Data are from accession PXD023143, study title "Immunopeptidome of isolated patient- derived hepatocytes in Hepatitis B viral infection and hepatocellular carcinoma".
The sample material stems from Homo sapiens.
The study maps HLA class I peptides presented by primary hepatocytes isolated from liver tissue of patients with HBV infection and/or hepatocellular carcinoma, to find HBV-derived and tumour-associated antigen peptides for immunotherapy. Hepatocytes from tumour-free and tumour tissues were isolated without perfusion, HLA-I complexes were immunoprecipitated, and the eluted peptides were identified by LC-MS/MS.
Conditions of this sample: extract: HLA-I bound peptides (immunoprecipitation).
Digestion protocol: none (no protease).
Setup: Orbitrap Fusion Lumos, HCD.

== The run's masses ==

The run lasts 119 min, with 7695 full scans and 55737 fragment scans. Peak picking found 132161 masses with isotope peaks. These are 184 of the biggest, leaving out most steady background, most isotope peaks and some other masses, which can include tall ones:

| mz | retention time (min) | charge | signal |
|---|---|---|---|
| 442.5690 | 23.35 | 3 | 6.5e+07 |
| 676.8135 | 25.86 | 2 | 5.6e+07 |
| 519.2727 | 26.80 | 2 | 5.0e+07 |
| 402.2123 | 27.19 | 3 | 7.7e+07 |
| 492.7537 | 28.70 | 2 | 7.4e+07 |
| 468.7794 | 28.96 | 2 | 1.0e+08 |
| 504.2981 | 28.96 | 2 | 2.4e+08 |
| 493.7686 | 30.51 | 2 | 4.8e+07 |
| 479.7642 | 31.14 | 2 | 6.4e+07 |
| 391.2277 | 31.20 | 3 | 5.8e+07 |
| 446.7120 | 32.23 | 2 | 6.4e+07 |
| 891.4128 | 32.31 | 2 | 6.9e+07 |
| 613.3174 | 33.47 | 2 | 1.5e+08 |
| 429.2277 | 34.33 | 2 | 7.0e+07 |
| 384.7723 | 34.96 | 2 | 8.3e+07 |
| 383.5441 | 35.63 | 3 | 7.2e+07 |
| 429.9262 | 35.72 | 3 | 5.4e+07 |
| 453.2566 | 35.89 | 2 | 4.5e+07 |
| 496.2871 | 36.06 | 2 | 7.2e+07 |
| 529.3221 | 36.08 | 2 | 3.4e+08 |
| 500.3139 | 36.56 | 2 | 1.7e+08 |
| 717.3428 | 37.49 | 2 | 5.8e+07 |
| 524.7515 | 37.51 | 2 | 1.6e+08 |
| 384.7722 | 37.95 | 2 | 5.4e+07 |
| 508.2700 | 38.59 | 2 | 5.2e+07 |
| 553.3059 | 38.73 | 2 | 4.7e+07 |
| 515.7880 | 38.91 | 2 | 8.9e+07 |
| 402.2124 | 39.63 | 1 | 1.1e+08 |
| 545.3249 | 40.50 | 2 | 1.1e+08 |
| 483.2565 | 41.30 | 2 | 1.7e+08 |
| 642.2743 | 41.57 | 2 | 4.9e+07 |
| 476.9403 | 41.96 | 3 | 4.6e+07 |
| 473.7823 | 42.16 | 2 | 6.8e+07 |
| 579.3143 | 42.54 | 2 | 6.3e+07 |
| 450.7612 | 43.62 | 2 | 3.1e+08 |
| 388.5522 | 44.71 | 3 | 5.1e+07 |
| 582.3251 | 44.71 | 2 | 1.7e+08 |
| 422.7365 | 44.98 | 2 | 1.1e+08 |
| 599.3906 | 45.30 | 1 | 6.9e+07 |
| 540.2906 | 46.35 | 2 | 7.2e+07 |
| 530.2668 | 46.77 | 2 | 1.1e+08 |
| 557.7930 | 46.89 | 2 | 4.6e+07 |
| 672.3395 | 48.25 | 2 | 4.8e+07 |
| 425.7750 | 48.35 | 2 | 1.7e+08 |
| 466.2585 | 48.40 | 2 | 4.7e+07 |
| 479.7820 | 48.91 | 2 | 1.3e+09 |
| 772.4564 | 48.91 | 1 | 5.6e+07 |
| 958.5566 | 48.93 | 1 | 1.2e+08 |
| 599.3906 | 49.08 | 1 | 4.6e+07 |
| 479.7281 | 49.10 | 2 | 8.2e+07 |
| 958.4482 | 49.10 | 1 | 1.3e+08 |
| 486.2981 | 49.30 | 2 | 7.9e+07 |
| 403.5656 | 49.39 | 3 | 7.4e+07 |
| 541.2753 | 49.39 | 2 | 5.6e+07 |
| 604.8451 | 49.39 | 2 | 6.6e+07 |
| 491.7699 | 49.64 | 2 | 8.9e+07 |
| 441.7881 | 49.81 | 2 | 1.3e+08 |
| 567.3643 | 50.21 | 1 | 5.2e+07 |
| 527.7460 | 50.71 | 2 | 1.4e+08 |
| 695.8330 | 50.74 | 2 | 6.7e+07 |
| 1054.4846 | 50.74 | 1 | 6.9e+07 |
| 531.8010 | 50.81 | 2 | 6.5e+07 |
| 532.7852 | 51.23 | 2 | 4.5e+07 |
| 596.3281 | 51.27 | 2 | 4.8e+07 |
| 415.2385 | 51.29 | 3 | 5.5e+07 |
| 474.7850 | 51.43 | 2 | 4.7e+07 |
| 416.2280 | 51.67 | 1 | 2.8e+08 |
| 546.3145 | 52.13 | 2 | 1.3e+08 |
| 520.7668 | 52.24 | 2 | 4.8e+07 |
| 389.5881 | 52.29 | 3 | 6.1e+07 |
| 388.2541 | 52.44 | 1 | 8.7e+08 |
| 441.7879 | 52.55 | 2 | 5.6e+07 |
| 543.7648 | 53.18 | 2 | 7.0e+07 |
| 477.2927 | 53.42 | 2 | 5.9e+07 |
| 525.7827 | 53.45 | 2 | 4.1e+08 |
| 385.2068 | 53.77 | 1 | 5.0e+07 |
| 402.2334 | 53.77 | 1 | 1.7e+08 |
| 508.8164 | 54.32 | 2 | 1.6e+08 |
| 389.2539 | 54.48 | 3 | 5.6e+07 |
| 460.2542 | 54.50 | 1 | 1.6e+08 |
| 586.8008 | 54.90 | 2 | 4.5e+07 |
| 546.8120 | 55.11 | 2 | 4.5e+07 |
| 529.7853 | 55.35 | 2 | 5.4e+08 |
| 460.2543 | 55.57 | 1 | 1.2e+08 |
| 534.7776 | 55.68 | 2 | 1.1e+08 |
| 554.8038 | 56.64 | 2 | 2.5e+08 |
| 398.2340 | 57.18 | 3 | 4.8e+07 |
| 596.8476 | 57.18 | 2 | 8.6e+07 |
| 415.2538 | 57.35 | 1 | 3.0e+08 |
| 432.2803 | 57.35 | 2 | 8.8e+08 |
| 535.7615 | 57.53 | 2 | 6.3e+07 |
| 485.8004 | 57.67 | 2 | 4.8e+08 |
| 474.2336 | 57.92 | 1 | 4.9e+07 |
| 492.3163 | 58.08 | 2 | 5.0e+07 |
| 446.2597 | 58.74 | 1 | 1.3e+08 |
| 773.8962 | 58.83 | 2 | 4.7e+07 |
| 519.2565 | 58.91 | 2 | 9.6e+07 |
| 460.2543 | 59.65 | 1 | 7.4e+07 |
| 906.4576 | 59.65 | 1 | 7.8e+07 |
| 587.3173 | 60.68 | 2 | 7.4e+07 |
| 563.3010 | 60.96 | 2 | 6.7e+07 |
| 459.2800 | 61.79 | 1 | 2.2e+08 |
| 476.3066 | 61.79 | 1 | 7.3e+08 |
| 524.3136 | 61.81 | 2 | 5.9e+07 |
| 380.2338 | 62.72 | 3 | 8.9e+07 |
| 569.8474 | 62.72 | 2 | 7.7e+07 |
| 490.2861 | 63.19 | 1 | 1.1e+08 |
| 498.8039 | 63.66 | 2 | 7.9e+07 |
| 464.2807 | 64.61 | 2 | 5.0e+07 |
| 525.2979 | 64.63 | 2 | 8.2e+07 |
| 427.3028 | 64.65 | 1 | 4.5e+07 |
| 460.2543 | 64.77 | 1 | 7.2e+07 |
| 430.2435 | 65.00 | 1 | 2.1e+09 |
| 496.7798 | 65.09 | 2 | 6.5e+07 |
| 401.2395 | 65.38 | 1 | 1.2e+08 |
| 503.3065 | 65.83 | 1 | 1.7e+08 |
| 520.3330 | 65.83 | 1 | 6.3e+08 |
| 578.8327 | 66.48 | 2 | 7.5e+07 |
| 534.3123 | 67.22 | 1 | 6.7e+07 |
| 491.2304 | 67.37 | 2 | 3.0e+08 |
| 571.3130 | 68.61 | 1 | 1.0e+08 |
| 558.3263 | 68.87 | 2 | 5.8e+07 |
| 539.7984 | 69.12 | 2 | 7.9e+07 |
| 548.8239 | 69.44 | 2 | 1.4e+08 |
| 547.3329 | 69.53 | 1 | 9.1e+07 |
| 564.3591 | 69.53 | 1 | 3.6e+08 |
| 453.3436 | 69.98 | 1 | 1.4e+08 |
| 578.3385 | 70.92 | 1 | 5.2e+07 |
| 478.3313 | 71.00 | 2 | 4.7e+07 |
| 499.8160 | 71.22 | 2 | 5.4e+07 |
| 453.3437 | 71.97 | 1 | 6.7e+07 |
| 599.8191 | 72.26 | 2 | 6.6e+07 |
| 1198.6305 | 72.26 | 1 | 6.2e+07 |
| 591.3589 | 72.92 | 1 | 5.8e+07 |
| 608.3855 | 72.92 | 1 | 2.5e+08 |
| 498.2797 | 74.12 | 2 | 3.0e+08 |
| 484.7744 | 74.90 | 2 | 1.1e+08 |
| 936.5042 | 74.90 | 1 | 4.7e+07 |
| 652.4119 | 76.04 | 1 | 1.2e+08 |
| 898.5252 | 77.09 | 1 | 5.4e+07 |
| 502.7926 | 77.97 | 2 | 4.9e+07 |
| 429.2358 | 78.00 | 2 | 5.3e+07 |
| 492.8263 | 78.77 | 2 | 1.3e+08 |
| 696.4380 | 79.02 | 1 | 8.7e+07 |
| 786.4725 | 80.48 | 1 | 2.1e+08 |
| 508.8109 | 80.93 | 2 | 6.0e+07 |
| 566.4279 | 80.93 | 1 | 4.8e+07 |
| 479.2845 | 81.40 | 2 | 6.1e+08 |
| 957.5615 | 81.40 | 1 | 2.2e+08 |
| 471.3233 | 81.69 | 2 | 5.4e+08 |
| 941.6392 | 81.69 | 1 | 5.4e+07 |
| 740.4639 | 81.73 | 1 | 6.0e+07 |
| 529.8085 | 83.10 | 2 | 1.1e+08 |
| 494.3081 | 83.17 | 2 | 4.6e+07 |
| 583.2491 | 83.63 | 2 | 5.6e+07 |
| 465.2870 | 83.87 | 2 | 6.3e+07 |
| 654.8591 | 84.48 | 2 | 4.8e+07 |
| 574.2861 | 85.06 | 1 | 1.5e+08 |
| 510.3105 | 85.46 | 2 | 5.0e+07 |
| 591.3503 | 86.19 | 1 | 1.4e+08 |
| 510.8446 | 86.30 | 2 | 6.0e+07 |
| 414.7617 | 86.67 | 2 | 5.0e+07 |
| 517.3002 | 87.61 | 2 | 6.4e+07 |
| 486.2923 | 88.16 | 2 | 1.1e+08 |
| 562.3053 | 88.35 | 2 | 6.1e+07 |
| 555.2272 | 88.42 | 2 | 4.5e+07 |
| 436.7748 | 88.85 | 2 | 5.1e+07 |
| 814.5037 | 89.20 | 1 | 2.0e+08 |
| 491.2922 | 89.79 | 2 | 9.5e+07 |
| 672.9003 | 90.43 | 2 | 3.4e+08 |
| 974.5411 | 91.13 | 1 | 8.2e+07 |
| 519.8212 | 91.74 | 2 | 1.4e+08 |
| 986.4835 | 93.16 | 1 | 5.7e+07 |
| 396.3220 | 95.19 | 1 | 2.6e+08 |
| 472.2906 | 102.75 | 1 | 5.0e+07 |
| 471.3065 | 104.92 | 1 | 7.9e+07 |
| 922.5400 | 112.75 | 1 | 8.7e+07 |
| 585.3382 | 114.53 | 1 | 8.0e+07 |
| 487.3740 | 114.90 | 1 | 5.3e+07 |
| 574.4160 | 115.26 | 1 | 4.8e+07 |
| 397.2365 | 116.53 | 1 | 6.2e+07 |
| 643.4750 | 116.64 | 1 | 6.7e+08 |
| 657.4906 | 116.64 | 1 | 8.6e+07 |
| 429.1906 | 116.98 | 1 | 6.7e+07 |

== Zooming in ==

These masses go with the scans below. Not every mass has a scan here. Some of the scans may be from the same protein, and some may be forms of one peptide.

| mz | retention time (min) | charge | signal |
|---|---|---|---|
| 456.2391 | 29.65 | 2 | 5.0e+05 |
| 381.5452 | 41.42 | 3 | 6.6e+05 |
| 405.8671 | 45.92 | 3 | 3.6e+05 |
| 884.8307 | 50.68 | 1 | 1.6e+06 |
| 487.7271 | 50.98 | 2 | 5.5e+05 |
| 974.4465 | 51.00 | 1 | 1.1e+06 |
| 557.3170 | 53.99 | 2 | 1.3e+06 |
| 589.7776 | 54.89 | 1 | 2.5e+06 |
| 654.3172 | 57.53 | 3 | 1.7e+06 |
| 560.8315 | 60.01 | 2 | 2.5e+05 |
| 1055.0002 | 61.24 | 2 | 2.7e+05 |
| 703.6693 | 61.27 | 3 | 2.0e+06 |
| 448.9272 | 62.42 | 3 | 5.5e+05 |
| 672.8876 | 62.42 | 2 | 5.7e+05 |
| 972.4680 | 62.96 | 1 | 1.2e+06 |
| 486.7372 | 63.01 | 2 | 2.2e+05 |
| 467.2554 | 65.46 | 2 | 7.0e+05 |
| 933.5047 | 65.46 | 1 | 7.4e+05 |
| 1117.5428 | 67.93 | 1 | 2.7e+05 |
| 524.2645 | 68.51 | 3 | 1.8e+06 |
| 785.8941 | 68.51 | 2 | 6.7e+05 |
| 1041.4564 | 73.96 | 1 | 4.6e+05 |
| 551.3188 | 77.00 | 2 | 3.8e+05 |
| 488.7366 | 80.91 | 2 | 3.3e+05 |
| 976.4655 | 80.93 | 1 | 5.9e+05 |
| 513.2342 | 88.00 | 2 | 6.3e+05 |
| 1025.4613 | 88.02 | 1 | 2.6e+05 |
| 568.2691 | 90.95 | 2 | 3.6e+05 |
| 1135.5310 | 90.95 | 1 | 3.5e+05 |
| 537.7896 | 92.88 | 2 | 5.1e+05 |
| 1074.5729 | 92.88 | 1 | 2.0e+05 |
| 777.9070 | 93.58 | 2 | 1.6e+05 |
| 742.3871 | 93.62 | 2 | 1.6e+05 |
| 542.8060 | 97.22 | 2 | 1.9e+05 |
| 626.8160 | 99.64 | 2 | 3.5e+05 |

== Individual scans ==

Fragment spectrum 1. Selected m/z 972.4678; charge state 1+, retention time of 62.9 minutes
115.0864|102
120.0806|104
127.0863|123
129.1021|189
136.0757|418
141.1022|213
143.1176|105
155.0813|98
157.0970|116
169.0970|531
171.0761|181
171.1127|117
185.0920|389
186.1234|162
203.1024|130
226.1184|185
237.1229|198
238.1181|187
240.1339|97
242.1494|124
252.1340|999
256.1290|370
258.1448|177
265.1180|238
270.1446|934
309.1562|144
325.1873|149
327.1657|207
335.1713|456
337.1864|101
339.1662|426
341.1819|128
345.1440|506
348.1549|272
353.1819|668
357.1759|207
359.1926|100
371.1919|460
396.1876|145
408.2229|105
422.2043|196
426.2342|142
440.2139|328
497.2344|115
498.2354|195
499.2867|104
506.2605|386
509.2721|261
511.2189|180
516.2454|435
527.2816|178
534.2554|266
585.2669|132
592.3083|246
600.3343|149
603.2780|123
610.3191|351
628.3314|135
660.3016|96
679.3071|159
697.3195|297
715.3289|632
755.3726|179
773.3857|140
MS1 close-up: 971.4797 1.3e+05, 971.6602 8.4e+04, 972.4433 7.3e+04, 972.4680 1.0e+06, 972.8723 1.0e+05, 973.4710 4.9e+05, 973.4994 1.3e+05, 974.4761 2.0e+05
Rank 1: GLSPATTYY
Chance of being right: 99%
From: Fibronectin type-III domain-containing protein 3A (FNDC3A, Q9Y2H6)
Fragment matches:
ion	m/z
y(2)	345.1440
y(6)	715.3289
b(2)	171.1127
b(3)	258.1448
b(5)	426.2342
b(6)	527.2816
b(7)	628.3314
y(6)-H2O	697.3195
b(4)-H2O	337.1864
b(5)-H2O	408.2229
b(6)-H2O	509.2721
b(7)-H2O	610.3191
b(8)-H2O	773.3857
a(2)	143.1176
a(6)	499.2867
a(7)	600.3343
internal SPA-H2O	238.1181
internal PAT-H2O	252.1340
internal SPA	256.1290
internal PAT	270.1446
internal SPAT	357.1759
internal PATT	371.1919
internal PATTY	534.2554
immonium Y	136.0757

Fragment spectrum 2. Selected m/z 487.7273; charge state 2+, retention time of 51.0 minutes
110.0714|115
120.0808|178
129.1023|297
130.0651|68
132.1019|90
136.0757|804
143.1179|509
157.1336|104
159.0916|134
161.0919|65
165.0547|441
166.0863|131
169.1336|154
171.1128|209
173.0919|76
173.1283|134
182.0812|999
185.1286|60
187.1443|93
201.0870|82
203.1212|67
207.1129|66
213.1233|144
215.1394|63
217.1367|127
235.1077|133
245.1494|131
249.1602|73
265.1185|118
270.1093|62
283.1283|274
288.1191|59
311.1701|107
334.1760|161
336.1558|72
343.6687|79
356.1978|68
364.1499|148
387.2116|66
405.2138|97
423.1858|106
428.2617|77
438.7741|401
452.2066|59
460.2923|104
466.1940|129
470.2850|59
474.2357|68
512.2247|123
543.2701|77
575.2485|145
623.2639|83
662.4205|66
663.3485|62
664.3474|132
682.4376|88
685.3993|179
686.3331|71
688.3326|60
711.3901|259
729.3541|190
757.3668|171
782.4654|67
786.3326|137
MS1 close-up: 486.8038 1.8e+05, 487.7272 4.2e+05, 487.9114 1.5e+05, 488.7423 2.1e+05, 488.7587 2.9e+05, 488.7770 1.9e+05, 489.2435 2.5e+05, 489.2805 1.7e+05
Rank 1: AVYAESATY
Chance of being right: 98%
From: Glycerol-3-phosphate acyltransferase 1, mitochondrial (GPAM, Q9HCL2)
Fragment matches:
ion	m/z
y(1)	182.0812
y(2)	283.1283
b(2)	171.1128
b(3)	334.1760
b(4)	405.2138
y(2)-H2O	265.1185
y(3)-H2O	336.1558
y(4)-H2O	423.1858
y(6)-H2O	623.2639
y(7)-H2O	786.3326
a(2)	143.1179
internal AES-H2O	270.1093
internal AES	288.1191
internal YAE	364.1499
immonium Y	136.0757

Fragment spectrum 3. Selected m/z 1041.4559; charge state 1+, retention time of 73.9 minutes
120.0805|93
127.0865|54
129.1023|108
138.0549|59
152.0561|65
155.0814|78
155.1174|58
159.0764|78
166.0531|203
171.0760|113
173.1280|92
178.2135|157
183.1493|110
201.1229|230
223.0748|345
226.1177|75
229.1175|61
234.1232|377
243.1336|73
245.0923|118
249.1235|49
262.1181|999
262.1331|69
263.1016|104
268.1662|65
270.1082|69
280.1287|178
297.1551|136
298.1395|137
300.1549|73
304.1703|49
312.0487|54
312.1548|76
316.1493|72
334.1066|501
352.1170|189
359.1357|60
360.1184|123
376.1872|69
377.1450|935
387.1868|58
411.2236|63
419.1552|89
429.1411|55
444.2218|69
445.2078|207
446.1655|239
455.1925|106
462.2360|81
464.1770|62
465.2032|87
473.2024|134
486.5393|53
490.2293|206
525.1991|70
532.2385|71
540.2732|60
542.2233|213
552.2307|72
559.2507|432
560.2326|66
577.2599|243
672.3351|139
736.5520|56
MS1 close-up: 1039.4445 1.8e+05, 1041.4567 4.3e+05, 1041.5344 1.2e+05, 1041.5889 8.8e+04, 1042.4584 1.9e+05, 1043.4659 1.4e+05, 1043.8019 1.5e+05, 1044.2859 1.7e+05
Rank 1: NFDLSIEGM[+15.9949]
Chance of being right: 99%
From: Bactericidal permeability-increasing protein (BPI, P17213)
Fragment matches:
ion	m/z
y(1)	166.0531
y(2)	223.0748
y(3)	352.1170
y(4)	465.2032
y(5)	552.2307
b(2)	262.1181
b(3)	377.1450
b(4)	490.2293
b(5)	577.2599
y(2)-CH4SO	159.0764
y(3)-H2O	334.1066
b(4)-NH3	473.2024
b(5)-H2O	559.2507
b(5)-NH3	560.2326
b(6)-H2O	672.3351
a(2)	234.1232
a(4)	462.2360
internal LS-CO	173.1280
internal LS	201.1229
internal DL	229.1175
internal IE	243.1336
internal FD	263.1016
internal DLS-H2O	298.1395
internal IEG	300.1549
internal DLS	316.1493
internal FDL	376.1872
internal SIEG	387.1868
immonium F	120.0805

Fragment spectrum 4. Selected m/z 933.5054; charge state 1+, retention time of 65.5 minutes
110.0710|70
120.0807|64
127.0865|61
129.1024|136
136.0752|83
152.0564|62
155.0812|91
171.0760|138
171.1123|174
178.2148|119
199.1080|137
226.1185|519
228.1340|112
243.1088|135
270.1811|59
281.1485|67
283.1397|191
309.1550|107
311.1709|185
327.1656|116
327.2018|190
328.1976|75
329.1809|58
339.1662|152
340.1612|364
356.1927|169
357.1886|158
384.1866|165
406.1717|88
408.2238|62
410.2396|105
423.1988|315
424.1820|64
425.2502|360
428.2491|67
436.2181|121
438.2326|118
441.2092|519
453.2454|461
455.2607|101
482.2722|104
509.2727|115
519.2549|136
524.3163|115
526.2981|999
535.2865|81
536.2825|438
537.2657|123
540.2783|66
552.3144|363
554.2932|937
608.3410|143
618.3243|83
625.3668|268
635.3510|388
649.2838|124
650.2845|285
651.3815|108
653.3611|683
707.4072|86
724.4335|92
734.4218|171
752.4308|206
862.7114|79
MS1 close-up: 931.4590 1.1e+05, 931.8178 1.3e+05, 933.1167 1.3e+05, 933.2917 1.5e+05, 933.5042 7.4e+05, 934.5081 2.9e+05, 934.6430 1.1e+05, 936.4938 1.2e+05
Rank 1: TPQGGIVVY
Chance of being right: 99%
From: Kelch domain-containing protein 4 (KLHDC4, Q8TBB5)
Fragment matches:
ion	m/z
y(2)	281.1485
b(2)	199.1080
b(3)	327.1656
b(4)	384.1866
b(5)	441.2092
b(6)	554.2932
b(7)	653.3611
b(8)	752.4308
b(5)-H2O	423.1988
b(5)-NH3	424.1820
b(6)-H2O	536.2825
b(6)-NH3	537.2657
b(7)-H2O	635.3510
b(8)-H2O	734.4218
a(2)	171.1123
a(4)	356.1927
a(6)	526.2981
a(7)	625.3668
a(8)	724.4335
internal GGI	228.1340
internal QGG	243.1088
internal GIV	270.1811
internal PQG	283.1397
internal GGIV	327.2018
internal PQGG	340.1612
internal PQGGI	453.2454
internal PQGGIV	552.3144
immonium Y	136.0752

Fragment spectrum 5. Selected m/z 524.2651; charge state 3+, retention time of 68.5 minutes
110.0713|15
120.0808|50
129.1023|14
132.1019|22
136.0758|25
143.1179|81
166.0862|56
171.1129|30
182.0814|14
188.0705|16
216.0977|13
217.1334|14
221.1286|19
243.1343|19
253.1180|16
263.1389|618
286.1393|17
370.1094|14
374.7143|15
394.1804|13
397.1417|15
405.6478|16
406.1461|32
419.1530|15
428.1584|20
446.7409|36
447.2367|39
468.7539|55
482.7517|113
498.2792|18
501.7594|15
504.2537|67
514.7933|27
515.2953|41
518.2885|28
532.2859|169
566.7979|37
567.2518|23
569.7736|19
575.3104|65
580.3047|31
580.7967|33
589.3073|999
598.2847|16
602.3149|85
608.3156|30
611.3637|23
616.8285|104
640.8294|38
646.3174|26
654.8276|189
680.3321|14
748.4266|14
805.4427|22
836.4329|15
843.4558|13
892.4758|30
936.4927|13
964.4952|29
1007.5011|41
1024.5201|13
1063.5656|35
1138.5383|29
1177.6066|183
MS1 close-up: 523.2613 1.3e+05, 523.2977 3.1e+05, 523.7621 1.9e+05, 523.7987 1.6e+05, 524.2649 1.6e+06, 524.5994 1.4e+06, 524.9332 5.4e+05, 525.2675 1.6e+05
Rank 1: GLDSGHIRGAVNMPF
Chance of being right: 99%
From: Thiosulfate sulfurtransferase (TST, Q16762)
Fragment matches:
ion	m/z
y(1)	166.0862
y(2)	263.1389
y(3)	394.1804
b(2)	171.1129
b(3)	286.1393
b(6)	567.2518
b(7)	680.3321
b(8)	836.4329
b(9)^2	447.2367
b(10)	964.4952
b(10)^2	482.7517
b(11)	1063.5656
b(11)^2	532.2859
b(12)	1177.6066
b(12)^2	589.3073
b(13)^2	654.8276
b(12)-H2O^2	580.3047
b(12)-NH3^2	580.7967
b(13)-NH3^2	646.3174
a(2)	143.1179
immonium H	110.0713
immonium F	120.0808

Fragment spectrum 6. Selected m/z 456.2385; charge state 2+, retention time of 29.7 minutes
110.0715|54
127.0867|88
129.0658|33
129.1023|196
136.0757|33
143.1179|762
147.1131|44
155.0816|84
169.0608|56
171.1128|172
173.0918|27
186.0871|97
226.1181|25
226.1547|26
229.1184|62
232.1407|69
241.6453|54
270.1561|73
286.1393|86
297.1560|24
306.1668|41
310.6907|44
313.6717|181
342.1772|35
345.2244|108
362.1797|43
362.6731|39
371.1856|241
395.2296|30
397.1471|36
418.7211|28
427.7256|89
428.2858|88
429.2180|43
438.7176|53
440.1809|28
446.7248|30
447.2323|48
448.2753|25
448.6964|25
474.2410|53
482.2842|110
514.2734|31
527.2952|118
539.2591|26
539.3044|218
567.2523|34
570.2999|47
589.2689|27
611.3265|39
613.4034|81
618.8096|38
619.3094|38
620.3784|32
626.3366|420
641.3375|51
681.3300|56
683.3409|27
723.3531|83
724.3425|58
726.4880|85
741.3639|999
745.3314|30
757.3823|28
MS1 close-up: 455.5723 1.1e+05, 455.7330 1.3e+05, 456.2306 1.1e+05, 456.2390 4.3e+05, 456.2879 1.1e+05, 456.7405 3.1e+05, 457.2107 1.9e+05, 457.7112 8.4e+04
Compared with scan 5, the neutral mass is about 659.31 Da lighter. Shared peaks include scan 5's b(2), b(3) and b(6).
Rank 1: GLDSGHIRG
Chance of being right: 99%
From: Thiosulfate sulfurtransferase (TST, Q16762)
Fragment matches:
ion	m/z
y(2)	232.1407
y(3)	345.2244
y(4)	482.2842
y(4)^2	241.6453
y(5)	539.3044
y(5)^2	270.1561
y(6)	626.3366
y(6)^2	313.6717
y(7)	741.3639
y(7)^2	371.1856
y(8)^2	427.7256
b(2)	171.1128
b(3)	286.1393
b(6)	567.2523
b(8)^2	418.7211
y(7)-H2O	723.3531
y(7)-NH3	724.3425
y(7)-H2O^2	362.1797
y(7)-NH3^2	362.6731
a(2)	143.1179
a(6)	539.2591
precursor-H2O^2	447.2323
internal LD	229.1184
internal DSGH	397.1471
immonium H	110.0715

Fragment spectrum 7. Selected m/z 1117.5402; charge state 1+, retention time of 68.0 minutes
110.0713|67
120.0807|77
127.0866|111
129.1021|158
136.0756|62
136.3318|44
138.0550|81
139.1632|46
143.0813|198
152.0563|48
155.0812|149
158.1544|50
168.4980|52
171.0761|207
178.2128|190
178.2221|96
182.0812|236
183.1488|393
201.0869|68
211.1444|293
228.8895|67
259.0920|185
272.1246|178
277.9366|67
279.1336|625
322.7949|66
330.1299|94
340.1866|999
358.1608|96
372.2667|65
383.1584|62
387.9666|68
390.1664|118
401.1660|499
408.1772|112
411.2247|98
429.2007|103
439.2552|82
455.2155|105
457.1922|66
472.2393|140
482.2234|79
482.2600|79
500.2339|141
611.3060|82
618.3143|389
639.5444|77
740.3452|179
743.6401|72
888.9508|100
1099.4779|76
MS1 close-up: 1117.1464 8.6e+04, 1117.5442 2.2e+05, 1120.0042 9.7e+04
Rank 1: AAEEVPIEPY
Chance of being right: 99%
From: 2-oxoisovalerate dehydrogenase subunit beta, mitochondrial (BCKDHB, P21953)
Fragment matches:
ion	m/z
y(1)	182.0812
y(2)	279.1336
y(3)	408.1772
y(5)	618.3143
b(2)	143.0813
b(3)	272.1246
b(4)	401.1660
b(5)	500.2339
y(3)-H2O	390.1664
b(5)-H2O	482.2234
a(5)	472.2393
internal AEE	330.1299
internal PIE	340.1866
internal EEV	358.1608
internal AEEV	429.2007
internal EVPI	439.2552
internal EEVP	455.2155
immonium Y	136.0756

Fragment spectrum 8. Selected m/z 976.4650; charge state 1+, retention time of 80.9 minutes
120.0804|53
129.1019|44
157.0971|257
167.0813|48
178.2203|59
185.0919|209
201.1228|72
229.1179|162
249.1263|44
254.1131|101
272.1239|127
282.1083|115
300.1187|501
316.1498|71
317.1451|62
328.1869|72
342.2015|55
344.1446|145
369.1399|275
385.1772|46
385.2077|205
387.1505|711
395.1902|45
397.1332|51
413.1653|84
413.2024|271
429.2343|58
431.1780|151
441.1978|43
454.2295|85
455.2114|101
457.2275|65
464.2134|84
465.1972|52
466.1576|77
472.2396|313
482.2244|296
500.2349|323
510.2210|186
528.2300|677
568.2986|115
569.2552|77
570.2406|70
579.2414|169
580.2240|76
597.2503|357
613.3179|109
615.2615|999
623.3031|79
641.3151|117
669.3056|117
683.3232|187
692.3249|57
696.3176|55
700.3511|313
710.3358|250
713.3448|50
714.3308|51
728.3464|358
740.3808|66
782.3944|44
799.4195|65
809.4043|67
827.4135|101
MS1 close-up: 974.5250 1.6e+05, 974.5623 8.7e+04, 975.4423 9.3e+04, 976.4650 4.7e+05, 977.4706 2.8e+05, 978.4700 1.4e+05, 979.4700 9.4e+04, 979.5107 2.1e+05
Rank 1: SPSDLDLVM
Chance of being right: 99%
From: Lambda-crystallin homolog (CRYL1, Q9Y2S2)
Fragment matches:
ion	m/z
y(2)	249.1263
b(2)	185.0919
b(3)	272.1239
b(4)	387.1505
b(5)	500.2349
b(6)	615.2615
b(7)	728.3464
b(8)	827.4135
b(4)-H2O	369.1399
b(5)-H2O	482.2244
b(6)-H2O	597.2503
b(7)-H2O	710.3358
b(8)-H2O	809.4043
a(2)	157.0971
a(5)	472.2396
a(7)	700.3511
a(8)	799.4195
internal DL-CO	201.1228
internal DL	229.1179
internal PSD-H2O	282.1083
internal PSD	300.1187
internal SDL	316.1498
internal DLV	328.1869
internal LDL	342.2015
internal DLD	344.1446
internal PSDL	413.2024
internal SDLD	431.1780
internal DLDL	457.2275
internal PSDLD	528.2300
internal PSDLDL	641.3151

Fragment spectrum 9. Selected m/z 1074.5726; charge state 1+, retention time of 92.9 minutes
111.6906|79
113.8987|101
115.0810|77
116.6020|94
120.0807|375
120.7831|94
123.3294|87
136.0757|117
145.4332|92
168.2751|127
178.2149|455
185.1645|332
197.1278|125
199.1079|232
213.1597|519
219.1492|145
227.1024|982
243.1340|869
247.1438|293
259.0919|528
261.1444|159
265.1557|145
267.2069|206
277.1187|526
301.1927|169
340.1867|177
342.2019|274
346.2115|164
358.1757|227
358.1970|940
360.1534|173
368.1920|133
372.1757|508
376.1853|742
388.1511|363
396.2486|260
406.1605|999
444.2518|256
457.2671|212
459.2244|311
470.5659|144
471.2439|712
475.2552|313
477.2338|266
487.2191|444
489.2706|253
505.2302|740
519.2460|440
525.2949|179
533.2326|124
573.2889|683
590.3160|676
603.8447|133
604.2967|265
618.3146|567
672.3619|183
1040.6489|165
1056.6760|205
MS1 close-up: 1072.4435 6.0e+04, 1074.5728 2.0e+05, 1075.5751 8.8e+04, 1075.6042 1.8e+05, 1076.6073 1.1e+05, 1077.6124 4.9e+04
Rank 1: VLEEFVPEI
Chance of being right: 98%
From: MAP kinase-activating death domain protein (MADD, Q8WXG6)
Fragment matches:
ion	m/z
y(2)	261.1444
y(3)	358.1970
y(4)	457.2671
b(2)	213.1597
b(3)	342.2019
b(4)	471.2439
b(5)	618.3146
y(2)-H2O	243.1340
y(3)-H2O	340.1867
a(2)	185.1645
a(5)	590.3160
internal EFV-H2O	358.1757
internal LEE	372.1757
internal EFV	376.1853
internal EEF-H2O	388.1511
internal EEF	406.1605
internal EEFV	505.2302
internal LEEF	519.2460
immonium F	120.0807

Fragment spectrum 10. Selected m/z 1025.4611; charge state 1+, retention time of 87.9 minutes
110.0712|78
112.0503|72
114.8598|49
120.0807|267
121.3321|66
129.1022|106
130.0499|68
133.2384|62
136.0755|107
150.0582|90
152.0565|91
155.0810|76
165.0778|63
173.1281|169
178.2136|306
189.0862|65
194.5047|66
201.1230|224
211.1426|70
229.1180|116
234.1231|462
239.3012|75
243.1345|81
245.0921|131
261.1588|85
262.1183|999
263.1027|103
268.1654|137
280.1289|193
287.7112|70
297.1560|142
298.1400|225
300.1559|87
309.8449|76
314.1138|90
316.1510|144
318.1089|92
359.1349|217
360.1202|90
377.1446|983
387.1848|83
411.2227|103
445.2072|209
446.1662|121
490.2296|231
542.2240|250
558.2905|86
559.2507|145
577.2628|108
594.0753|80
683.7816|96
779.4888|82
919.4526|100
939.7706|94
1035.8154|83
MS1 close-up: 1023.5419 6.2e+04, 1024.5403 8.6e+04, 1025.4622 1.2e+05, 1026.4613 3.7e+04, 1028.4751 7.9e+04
Relative to scan 3, the neutral mass is about 15.99 Da lighter. Recurring here: that scan's b(2), b(3), b(4) and b(5). Shifted by that mass: that scan's y(1) to 150.0582.
Rank 1: NFDLSIEGM
Chance of being right: 98%
From: Bactericidal permeability-increasing protein (BPI, P17213)
Fragment matches:
ion	m/z
y(1)	150.0582
b(2)	262.1183
b(3)	377.1446
b(4)	490.2296
b(5)	577.2628
y(3)-H2O	318.1089
b(5)-H2O	559.2507
a(2)	234.1231
internal DLS-H2O	298.1400
internal IEG	300.1559
internal DLS	316.1510
internal SIEG	387.1848
immonium F	120.0807

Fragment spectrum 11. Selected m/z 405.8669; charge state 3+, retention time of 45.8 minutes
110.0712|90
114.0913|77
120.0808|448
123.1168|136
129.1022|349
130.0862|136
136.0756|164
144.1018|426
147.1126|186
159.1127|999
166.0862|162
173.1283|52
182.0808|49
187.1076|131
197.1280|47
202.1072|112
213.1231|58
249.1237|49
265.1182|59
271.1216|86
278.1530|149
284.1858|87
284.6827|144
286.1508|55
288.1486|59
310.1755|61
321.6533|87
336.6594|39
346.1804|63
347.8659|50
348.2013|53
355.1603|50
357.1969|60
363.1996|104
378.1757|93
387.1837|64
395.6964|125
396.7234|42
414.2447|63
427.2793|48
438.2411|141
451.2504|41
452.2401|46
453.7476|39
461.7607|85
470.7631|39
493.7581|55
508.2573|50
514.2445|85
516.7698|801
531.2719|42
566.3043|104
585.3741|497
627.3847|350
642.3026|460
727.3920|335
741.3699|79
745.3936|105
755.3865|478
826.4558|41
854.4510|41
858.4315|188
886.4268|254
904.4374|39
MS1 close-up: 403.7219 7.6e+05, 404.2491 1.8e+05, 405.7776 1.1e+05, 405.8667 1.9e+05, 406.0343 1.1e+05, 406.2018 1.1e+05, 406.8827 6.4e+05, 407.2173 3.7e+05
Rank 1: no reliable match

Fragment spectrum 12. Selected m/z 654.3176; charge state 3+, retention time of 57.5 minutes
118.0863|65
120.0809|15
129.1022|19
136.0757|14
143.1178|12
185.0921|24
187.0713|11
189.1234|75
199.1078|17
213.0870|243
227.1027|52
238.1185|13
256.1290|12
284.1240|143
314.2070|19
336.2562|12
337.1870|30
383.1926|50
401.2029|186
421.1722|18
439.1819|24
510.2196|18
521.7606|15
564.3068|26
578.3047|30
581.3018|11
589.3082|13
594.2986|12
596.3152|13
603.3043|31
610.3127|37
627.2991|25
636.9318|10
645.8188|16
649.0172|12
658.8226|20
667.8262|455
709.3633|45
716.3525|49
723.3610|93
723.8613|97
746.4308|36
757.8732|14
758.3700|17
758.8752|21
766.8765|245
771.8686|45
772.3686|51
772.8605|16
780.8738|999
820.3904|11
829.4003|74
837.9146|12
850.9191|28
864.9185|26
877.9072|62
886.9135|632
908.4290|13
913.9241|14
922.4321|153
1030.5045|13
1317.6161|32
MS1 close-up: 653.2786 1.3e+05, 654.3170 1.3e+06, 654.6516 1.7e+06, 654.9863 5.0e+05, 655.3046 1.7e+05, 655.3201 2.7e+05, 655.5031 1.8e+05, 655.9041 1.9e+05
Rank 1: DSRSQGRFLGTEPEPDAV
Chance of being right: 90%
From: Thiosulfate sulfurtransferase (TST, Q16762)
Fragment matches:
ion	m/z
y(1)	118.0863
y(2)	189.1234
y(4)	401.2029
y(6)	627.2991
y(14)^2	758.3700
b(11)^2	603.3043
b(12)^2	667.8262
b(13)^2	716.3525
b(14)^2	780.8738
b(15)^2	829.4003
b(16)^2	886.9135
b(17)^2	922.4321
y(4)-H2O	383.1926
b(9)-NH3	1030.5045
b(11)-H2O^2	594.2986
b(12)-NH3	1317.6161
b(12)-H2O^2	658.8226
b(14)-H2O^2	771.8686
b(15)-H2O^2	820.3904
b(16)-H2O^2	877.9072
b(17)-NH3^2	913.9241
internal PD-CO	185.0921
internal DA	187.0713
internal EP-CO	199.1078
internal PD	213.0870
internal EP	227.1027
internal PDA	284.1240
internal PEPD	439.1819
internal PEPDA	510.2196
immonium F	120.0809
y(14)^2 13C	758.8752
b(14)-H2O^2 13C	772.3686

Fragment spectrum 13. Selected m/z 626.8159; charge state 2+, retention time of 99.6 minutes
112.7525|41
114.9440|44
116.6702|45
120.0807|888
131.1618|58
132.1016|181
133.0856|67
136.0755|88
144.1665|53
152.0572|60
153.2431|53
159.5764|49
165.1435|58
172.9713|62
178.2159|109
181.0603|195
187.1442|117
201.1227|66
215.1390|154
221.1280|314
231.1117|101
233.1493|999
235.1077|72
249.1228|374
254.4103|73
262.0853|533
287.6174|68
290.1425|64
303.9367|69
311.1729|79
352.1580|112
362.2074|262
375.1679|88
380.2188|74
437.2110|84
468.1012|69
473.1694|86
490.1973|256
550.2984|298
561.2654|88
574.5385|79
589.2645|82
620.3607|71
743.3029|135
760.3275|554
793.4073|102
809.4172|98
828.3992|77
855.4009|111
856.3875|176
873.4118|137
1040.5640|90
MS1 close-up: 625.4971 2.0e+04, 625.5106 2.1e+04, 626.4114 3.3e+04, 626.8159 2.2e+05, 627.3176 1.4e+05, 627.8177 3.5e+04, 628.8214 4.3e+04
Rank 1: NM[+15.9949]LDVNGLFTL
Chance of being right: 99%
From: Ras suppressor protein 1 (RSU1, Q15404)
Fragment matches:
ion	m/z
y(1)	132.1016
y(2)	233.1493
y(3)	380.2188
b(2)	262.0853
b(3)	375.1679
b(4)	490.1973
b(5)	589.2645
b(7)	760.3275
b(8)	873.4118
y(2)-H2O	215.1390
y(3)-H2O	362.2074
b(3)-CH4SO	311.1729
b(4)-NH3	473.1694
b(7)-NH3	743.3029
b(8)-CH4SO	809.4172
b(8)-H2O	855.4009
b(8)-NH3	856.3875
a(5)	561.2654
internal FT-CO	221.1280
internal FT-H2O	231.1117
internal FT	249.1228
immonium F	120.0807

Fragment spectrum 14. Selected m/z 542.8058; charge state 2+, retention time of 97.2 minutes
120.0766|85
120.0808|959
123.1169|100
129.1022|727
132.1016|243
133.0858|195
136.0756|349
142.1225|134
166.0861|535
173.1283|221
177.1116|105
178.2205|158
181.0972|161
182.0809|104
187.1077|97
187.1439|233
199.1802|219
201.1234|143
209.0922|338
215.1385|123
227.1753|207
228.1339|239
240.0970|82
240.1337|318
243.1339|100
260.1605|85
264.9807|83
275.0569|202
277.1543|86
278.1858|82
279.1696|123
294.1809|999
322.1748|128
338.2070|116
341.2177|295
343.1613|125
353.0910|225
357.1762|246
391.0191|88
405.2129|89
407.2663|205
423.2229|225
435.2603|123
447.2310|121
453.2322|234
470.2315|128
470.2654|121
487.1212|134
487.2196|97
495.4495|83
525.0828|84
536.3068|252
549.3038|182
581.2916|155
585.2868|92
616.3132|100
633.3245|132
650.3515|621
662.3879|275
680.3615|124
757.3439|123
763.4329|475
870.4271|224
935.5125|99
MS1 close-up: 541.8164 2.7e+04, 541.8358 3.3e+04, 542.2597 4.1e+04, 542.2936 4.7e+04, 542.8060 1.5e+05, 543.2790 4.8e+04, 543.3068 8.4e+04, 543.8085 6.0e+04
Rank 1: [-17.0265]-QPILNLEKF
Chance of being right: 99%
From: MAP kinase-activating death domain protein (MADD, Q8WXG6)
Fragment matches:
ion	m/z
y(1)	166.0861
y(2)	294.1809
y(3)	423.2229
y(4)	536.3068
y(5)	650.3515
y(6)	763.4329
b(2)	209.0922
b(3)	322.1748
b(4)	435.2603
b(5)	549.3038
b(6)	662.3879
y(2)-NH3	277.1543
y(3)-H2O	405.2129
y(5)-NH3	633.3245
a(2)	181.0972
a(4)	407.2663
internal IL-CO	199.1802
internal LE-CO	215.1385
internal IL	227.1753
internal LN	228.1339
internal LE	243.1339
internal ILN	341.2177
internal NLE	357.1762
immonium F	120.0808

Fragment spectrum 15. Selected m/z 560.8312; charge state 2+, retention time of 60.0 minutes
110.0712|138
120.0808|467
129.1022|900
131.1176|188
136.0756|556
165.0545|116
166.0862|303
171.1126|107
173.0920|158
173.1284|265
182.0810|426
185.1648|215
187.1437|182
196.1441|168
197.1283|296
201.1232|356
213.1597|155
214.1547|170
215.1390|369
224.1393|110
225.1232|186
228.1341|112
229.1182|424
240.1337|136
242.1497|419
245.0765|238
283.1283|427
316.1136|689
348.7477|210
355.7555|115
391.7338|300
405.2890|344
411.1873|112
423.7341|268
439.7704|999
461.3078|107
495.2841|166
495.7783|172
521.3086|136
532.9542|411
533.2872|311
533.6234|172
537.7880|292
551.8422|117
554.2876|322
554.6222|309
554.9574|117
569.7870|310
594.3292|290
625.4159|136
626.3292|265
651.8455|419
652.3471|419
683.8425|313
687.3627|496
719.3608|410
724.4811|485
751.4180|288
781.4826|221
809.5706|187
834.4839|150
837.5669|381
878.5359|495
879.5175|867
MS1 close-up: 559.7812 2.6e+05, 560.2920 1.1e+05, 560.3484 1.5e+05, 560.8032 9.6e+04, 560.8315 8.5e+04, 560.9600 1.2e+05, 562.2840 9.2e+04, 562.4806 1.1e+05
Rank 1: IQKVMKLNF
Chance of being right: 99%
From: Coatomer subunit gamma-1 (COPG1, Q9Y678)
Fragment matches:
ion	m/z
y(1)	166.0862
y(4)	521.3086
y(5)	652.3471
y(6)	751.4180
y(7)	879.5175
b(2)	242.1497
y(8)-NH3^2	495.7783
b(2)-H2O	224.1393
b(2)-NH3	225.1232
a(2)	214.1547
immonium F	120.0808

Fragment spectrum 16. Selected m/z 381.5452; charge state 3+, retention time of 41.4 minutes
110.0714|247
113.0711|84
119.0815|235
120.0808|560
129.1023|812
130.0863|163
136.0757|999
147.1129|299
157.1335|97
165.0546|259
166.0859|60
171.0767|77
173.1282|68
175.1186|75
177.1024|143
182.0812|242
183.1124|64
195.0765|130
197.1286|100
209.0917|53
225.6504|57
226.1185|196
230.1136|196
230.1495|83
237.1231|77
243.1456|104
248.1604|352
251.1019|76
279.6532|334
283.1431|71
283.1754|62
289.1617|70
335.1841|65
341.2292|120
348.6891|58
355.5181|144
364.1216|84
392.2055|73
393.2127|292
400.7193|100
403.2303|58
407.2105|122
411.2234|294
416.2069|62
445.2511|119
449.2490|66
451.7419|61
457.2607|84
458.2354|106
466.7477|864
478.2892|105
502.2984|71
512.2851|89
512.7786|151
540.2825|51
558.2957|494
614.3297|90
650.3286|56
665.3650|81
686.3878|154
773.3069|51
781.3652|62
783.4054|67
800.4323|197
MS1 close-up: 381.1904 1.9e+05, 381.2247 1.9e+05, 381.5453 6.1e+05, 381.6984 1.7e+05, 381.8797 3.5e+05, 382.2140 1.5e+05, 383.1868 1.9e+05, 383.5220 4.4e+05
Rank 1: TQLNKFYTK
Chance of being right: 99%
From: MAP kinase-activating death domain protein (MADD, Q8WXG6)
Fragment matches:
ion	m/z
y(1)	147.1129
y(2)	248.1604
y(3)	411.2234
y(4)	558.2957
y(4)^2	279.6532
y(5)	686.3878
y(6)	800.4323
y(6)^2	400.7193
y(7)^2	457.2607
b(2)	230.1136
y(1)-H2O	129.1023
y(1)-NH3	130.0863
y(2)-H2O	230.1495
y(3)-H2O	393.2127
y(4)-H2O	540.2825
y(5)-NH3^2	335.1841
y(6)-NH3	783.4054
y(6)-NH3^2	392.2055
y(8)-H2O^2	512.2851
y(8)-NH3^2	512.7786
internal NK	243.1456
immonium F	120.0808
immonium Y	136.0757

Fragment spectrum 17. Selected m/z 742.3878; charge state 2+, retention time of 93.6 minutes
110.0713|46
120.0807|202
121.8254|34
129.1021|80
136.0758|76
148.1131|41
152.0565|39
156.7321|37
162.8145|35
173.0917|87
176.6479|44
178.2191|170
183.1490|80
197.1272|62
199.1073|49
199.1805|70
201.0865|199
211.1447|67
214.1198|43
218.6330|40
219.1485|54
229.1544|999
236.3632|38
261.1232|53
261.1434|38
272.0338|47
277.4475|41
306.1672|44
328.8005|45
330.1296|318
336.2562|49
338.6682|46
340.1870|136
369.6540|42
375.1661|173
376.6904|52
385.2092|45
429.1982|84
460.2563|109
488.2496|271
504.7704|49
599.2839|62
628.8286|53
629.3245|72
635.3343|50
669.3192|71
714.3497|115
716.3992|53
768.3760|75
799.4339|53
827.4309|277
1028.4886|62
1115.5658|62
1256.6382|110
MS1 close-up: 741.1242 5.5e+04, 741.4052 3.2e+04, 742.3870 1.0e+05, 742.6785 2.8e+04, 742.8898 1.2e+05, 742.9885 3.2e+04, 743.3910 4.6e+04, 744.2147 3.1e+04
Rank 1: AEEVPIEPYNIPL
Chance of being right: 99%
From: 2-oxoisovalerate dehydrogenase subunit beta, mitochondrial (BCKDHB, P21953)
Fragment matches:
ion	m/z
y(2)	229.1544
y(6)	716.3992
b(2)	201.0865
b(3)	330.1296
b(4)	429.1982
b(7)	768.3760
b(9)	1028.4886
y(2)-H2O	211.1447
y(7)-H2O	827.4309
a(2)	173.0917
internal VP	197.1272
internal PY	261.1232
internal PIE	340.1870
internal PYN	375.1661
internal PYNI	488.2496
internal PIEPYN	714.3497
immonium Y	136.0758

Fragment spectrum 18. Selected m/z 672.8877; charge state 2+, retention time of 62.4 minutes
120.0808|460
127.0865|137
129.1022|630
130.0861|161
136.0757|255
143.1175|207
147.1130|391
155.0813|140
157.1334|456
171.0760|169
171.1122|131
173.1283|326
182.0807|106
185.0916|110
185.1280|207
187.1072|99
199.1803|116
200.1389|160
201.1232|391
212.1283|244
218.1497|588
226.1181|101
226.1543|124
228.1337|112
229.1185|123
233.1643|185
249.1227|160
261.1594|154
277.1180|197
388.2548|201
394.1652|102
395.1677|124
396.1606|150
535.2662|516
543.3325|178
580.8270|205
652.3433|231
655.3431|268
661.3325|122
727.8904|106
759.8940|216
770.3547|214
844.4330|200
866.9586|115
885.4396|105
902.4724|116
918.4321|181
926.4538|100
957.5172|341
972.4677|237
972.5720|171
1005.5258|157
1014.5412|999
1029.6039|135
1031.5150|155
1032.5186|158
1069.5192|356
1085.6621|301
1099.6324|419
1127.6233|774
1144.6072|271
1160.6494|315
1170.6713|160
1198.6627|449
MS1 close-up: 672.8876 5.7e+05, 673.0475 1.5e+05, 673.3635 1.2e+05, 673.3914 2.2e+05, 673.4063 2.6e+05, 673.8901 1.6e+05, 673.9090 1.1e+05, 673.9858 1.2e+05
Rank 1: AIMSGRDLIGIAK
Chance of being right: 99%
From: Probable ATP-dependent RNA helicase DDX46 (DDX46, Q7L014)
Fragment matches:
ion	m/z
y(1)	147.1130
y(2)	218.1497
y(4)	388.2548
y(10)	1029.6039
y(11)	1160.6494
y(11)^2	580.8270
b(2)	185.1280
b(8)	844.4330
b(9)	957.5172
b(10)	1014.5412
b(11)	1127.6233
b(12)	1198.6627
y(1)-H2O	129.1022
y(1)-NH3	130.0861
y(2)-H2O	200.1389
y(2)-NH3	201.1232
a(2)	157.1334
a(11)	1099.6324
a(12)	1170.6713

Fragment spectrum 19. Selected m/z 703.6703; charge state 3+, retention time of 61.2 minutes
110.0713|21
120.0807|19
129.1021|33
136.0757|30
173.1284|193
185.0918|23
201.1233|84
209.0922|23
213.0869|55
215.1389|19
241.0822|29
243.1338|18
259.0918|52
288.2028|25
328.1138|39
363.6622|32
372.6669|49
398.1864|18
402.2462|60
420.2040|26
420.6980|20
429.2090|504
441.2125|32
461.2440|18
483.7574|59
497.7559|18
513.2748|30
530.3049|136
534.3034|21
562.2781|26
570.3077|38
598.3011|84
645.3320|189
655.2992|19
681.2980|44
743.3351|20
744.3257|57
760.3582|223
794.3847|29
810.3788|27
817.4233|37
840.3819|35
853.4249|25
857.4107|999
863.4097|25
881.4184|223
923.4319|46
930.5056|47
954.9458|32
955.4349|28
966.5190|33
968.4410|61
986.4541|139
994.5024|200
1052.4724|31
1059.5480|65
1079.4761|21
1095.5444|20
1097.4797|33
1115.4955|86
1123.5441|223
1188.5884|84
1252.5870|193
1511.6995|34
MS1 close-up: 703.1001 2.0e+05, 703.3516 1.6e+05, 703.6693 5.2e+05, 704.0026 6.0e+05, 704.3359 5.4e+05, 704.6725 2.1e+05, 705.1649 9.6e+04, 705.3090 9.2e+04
Rank 1: SLLM[+15.9949]HPDALEEPDDQNRI
Chance of being right: 99%
From: Low affinity immunoglobulin gamma Fc region receptor II-b (FCGR2B, P31994)
Fragment matches:
ion	m/z
y(2)	288.2028
y(3)	402.2462
y(4)	530.3049
y(5)	645.3320
y(6)	760.3582
y(7)	857.4107
y(7)^2	429.2090
y(8)	986.4541
y(9)	1115.4955
y(13)	1511.6995
y(16)^2	954.9458
b(2)	201.1233
b(4)	461.2440
b(5)	598.3011
b(7)	810.3788
b(8)	881.4184
b(8)^2	441.2125
b(9)	994.5024
b(9)^2	497.7559
b(10)	1123.5441
b(10)^2	562.2781
b(11)	1252.5870
y(4)-NH3	513.2748
y(6)-NH3	743.3351
y(7)-NH3	840.3819
y(7)-H2O^2	420.2040
y(7)-NH3^2	420.6980
y(8)-H2O	968.4410
y(9)-H2O	1097.4797
b(5)-CH4SO	534.3034
b(8)-CH4SO	817.4233
b(8)-H2O	863.4097
b(9)-CH4SO	930.5056
b(10)-CH4SO	1059.5480
b(11)-CH4SO	1188.5884
a(2)	173.1284
a(5)	570.3077
a(8)	853.4249
a(10)	1095.5444
internal PD-CO	185.0918
internal PD	213.0869
internal LE-CO	215.1389
internal EE-H2O	241.0822
internal LE	243.1338
internal EE	259.0918
internal PDD	328.1138
internal LM[+15.9949]H	398.1864
immonium H	110.0713

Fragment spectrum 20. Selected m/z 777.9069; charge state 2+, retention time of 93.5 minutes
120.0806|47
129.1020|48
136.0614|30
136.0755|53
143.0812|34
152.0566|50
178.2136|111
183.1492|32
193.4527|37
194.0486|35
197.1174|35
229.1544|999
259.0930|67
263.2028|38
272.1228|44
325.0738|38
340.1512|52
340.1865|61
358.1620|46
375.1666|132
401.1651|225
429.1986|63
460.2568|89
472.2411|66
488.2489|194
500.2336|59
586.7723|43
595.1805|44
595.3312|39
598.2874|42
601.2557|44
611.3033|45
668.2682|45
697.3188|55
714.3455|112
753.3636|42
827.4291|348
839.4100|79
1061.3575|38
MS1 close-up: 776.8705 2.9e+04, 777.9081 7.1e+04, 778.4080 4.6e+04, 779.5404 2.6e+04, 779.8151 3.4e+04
Compared with scan 17, the neutral mass is about 71.04 Da heavier. Shared peaks include scan 17's y(2). Shifted by that mass: that scan's b(2) to 272.1228 (b(3) here), b(3) to 401.1651 (b(4) here), b(4) to 500.2336 (b(5) here), b(7) to 839.4100 (b(8) here).
Rank 1: AAEEVPIEPYNIPL
Chance of being right: 90%
From: 2-oxoisovalerate dehydrogenase subunit beta, mitochondrial (BCKDHB, P21953)
Fragment matches:
ion	m/z
y(2)	229.1544
b(2)	143.0812
b(3)	272.1228
b(4)	401.1651
b(5)	500.2336
b(8)	839.4100
y(7)-H2O	827.4291
a(5)	472.2411
internal EE	259.0930
internal EEV-H2O	340.1512
internal PIE	340.1865
internal EEV	358.1620
internal PYN	375.1666
internal AEEV	429.1986
internal PYNI	488.2489
internal PIEPYN	714.3455
immonium Y	136.0755

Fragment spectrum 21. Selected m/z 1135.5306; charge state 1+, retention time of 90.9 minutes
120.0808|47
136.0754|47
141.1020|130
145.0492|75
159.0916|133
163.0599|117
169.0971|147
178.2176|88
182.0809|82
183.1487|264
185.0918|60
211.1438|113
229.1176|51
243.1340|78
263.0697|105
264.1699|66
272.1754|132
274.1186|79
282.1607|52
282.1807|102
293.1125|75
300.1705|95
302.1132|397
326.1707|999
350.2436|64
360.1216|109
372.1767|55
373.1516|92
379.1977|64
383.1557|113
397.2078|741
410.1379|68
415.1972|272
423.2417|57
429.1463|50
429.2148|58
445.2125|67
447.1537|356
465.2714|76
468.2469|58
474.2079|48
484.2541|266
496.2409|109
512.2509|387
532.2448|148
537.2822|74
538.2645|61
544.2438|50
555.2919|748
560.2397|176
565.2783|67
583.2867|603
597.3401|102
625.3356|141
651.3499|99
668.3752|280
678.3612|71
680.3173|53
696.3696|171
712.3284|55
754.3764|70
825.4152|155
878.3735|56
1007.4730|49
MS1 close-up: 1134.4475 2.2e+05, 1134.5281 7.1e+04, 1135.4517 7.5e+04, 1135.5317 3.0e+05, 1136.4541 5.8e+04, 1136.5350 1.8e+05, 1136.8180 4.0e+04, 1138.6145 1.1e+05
Rank 1: APIDWIEEY
Chance of being right: 99%
From: Alpha-1,3/1,6-mannosyltransferase ALG2 (ALG2, Q9H553)
Fragment matches:
ion	m/z
y(1)	182.0809
b(2)	169.0971
b(3)	282.1807
b(4)	397.2078
b(5)	583.2867
b(6)	696.3696
b(7)	825.4152
y(2)-H2O	293.1125
b(4)-H2O	379.1977
b(5)-H2O	565.2783
b(6)-H2O	678.3612
a(2)	141.1020
a(5)	555.2919
a(6)	668.3752
internal PID	326.1707
internal IEE	372.1767
internal IDW	415.1972
internal WIE	429.2148
internal PIDW	512.2509
internal PIDWI	625.3356
internal PIDWIE	754.3764
immonium Y	136.0754
immonium W	159.0916

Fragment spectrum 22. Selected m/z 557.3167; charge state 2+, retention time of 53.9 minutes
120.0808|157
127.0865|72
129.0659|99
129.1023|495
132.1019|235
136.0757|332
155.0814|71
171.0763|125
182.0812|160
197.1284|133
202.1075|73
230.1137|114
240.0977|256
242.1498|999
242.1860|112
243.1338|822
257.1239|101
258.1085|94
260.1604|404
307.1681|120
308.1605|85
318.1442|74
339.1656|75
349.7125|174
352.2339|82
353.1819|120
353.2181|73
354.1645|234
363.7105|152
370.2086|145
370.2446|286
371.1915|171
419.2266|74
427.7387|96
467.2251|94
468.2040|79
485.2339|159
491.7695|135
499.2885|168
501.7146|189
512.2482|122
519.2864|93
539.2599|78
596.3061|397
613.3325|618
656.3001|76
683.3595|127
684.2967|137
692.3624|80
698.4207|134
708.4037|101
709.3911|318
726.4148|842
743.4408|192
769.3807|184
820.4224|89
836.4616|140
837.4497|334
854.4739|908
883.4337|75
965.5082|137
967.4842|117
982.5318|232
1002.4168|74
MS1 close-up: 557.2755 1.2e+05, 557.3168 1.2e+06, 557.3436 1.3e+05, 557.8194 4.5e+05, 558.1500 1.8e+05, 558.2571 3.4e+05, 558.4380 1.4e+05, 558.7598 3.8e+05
Rank 1: KLQENLQQL
Chance of being right: 90%
Fragment matches:
ion	m/z
y(1)	132.1019
y(2)	260.1604
b(2)	242.1860
b(3)	370.2446
b(4)	499.2885
b(5)	613.3325
b(5)^2	307.1681
b(6)	726.4148
b(6)^2	363.7105
b(7)	854.4739
b(7)^2	427.7387
b(8)	982.5318
b(8)^2	491.7695
y(2)-H2O	242.1498
y(2)-NH3	243.1338
y(3)-H2O	370.2086
y(3)-NH3	371.1915
b(3)-H2O	352.2339
b(3)-NH3	353.2181
b(5)-NH3	596.3061
b(6)-H2O	708.4037
b(6)-NH3	709.3911
b(7)-H2O	836.4616
b(7)-NH3	837.4497
b(7)-NH3^2	419.2266
b(8)-NH3	965.5082
a(6)	698.4207
internal QE-CO	230.1137
internal QE-H2O	240.0977
internal QQ	257.1239
internal QE	258.1085
internal LQEN	485.2339

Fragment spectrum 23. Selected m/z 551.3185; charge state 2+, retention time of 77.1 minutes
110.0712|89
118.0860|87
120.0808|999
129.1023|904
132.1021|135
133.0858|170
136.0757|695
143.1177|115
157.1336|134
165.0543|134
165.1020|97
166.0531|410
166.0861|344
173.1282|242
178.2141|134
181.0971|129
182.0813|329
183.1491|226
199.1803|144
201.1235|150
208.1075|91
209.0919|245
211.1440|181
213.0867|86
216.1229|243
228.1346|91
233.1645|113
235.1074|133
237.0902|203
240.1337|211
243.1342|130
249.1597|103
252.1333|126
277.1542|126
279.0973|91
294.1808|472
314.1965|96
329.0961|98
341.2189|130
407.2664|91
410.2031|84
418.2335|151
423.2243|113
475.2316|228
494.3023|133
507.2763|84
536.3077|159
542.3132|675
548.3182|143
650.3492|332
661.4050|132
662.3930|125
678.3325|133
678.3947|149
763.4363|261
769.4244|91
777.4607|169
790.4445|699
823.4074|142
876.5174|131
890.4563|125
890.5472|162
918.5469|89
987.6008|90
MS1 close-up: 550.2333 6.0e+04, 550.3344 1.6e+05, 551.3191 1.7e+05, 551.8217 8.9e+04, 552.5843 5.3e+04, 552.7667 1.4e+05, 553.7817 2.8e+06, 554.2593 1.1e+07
Compared with scan 14, this peptide measures about 17.03 Da heavier. The peaks in common include that scan's y(1), y(2), y(3), y(4), y(5) and y(6).
Rank 1: QPILNLEKF
Chance of being right: 99%
From: MAP kinase-activating death domain protein (MADD, Q8WXG6)
Fragment matches:
ion	m/z
y(1)	166.0861
y(2)	294.1808
y(3)	423.2243
y(4)	536.3077
y(5)	650.3492
y(6)	763.4363
y(7)	876.5174
y(2)-NH3	277.1542
b(2)-H2O	208.1075
b(2)-NH3	209.0919
b(5)-H2O	548.3182
b(6)-H2O	661.4050
b(6)-NH3	662.3930
b(7)-H2O	790.4445
b(8)-H2O	918.5469
precursor-H2O^2	542.3132
internal ILN	341.2189
immonium F	120.0808

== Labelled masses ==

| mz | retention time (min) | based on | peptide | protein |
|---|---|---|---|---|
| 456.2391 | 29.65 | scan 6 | GLDSGHIRG | TST |
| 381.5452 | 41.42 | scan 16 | TQLNKFYTK | MADD |
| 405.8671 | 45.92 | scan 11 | no label | - |
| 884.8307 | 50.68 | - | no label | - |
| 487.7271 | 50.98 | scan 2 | AVYAESATY | GPAM |
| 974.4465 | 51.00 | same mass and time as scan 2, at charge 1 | AVYAESATY | GPAM |
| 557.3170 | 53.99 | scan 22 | KLQENLQQL | - |
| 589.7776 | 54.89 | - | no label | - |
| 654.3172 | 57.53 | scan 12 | DSRSQGRFLGTEPEPDAV | TST |
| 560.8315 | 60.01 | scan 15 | IQKVMKLNF | COPG1 |
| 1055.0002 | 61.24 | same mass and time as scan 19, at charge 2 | SLLM[+15.9949]HPDALEEPDDQNRI | FCGR2B |
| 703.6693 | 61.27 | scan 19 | SLLM[+15.9949]HPDALEEPDDQNRI | FCGR2B |
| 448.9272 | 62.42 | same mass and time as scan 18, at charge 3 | AIMSGRDLIGIAK | DDX46 |
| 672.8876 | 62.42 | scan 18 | AIMSGRDLIGIAK | DDX46 |
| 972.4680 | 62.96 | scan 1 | GLSPATTYY | FNDC3A |
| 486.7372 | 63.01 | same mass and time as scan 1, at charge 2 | GLSPATTYY | FNDC3A |
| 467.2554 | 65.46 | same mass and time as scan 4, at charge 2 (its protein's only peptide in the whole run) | TPQGGIVVY | KLHDC4 (rests on one peptide) |
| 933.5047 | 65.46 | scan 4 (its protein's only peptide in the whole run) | TPQGGIVVY | KLHDC4 (rests on one peptide) |
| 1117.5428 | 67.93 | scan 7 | AAEEVPIEPY | BCKDHB |
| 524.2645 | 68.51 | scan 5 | GLDSGHIRGAVNMPF | TST |
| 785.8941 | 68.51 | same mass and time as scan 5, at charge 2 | GLDSGHIRGAVNMPF | TST |
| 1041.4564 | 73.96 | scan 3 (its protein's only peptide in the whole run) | NFDLSIEGM[+15.9949] | BPI (rests on one peptide) |
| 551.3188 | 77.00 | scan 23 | QPILNLEKF | MADD |
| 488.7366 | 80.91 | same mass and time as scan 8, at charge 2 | SPSDLDLVM | CRYL1 |
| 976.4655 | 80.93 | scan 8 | SPSDLDLVM | CRYL1 |
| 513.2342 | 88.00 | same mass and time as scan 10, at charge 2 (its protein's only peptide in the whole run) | NFDLSIEGM | BPI (rests on one peptide) |
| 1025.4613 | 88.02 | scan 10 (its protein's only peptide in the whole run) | NFDLSIEGM | BPI (rests on one peptide) |
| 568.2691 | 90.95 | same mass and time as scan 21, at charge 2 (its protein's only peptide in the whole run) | APIDWIEEY | ALG2 (rests on one peptide) |
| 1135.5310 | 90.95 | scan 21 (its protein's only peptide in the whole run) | APIDWIEEY | ALG2 (rests on one peptide) |
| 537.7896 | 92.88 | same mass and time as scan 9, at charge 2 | VLEEFVPEI | MADD |
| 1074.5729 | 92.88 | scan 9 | VLEEFVPEI | MADD |
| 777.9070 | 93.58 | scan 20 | AAEEVPIEPYNIPL | BCKDHB |
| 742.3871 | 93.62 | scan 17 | AEEVPIEPYNIPL | BCKDHB |
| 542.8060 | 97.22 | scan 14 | [-17.0265]-QPILNLEKF | MADD |
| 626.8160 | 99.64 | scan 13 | NM[+15.9949]LDVNGLFTL | RSU1 |

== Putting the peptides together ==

- Scans 5, 6 and 12: 3 peptides of Thiosulfate sulfurtransferase (TST, Q16762). These scans cover residues 181-213 of its 297 residues.
- Scans 7, 17 and 20: 3 peptides of 2-oxoisovalerate dehydrogenase subunit beta, mitochondrial (BCKDHB, P21953). These scans cover residues 247-260 of its 392 residues.
- Scans 9, 14, 16 and 23: 3 peptides of MAP kinase-activating death domain protein (MADD, Q8WXG6). These scans cover residues 440-448, 1505-1513 and 1593-1601 of its 1647 residues.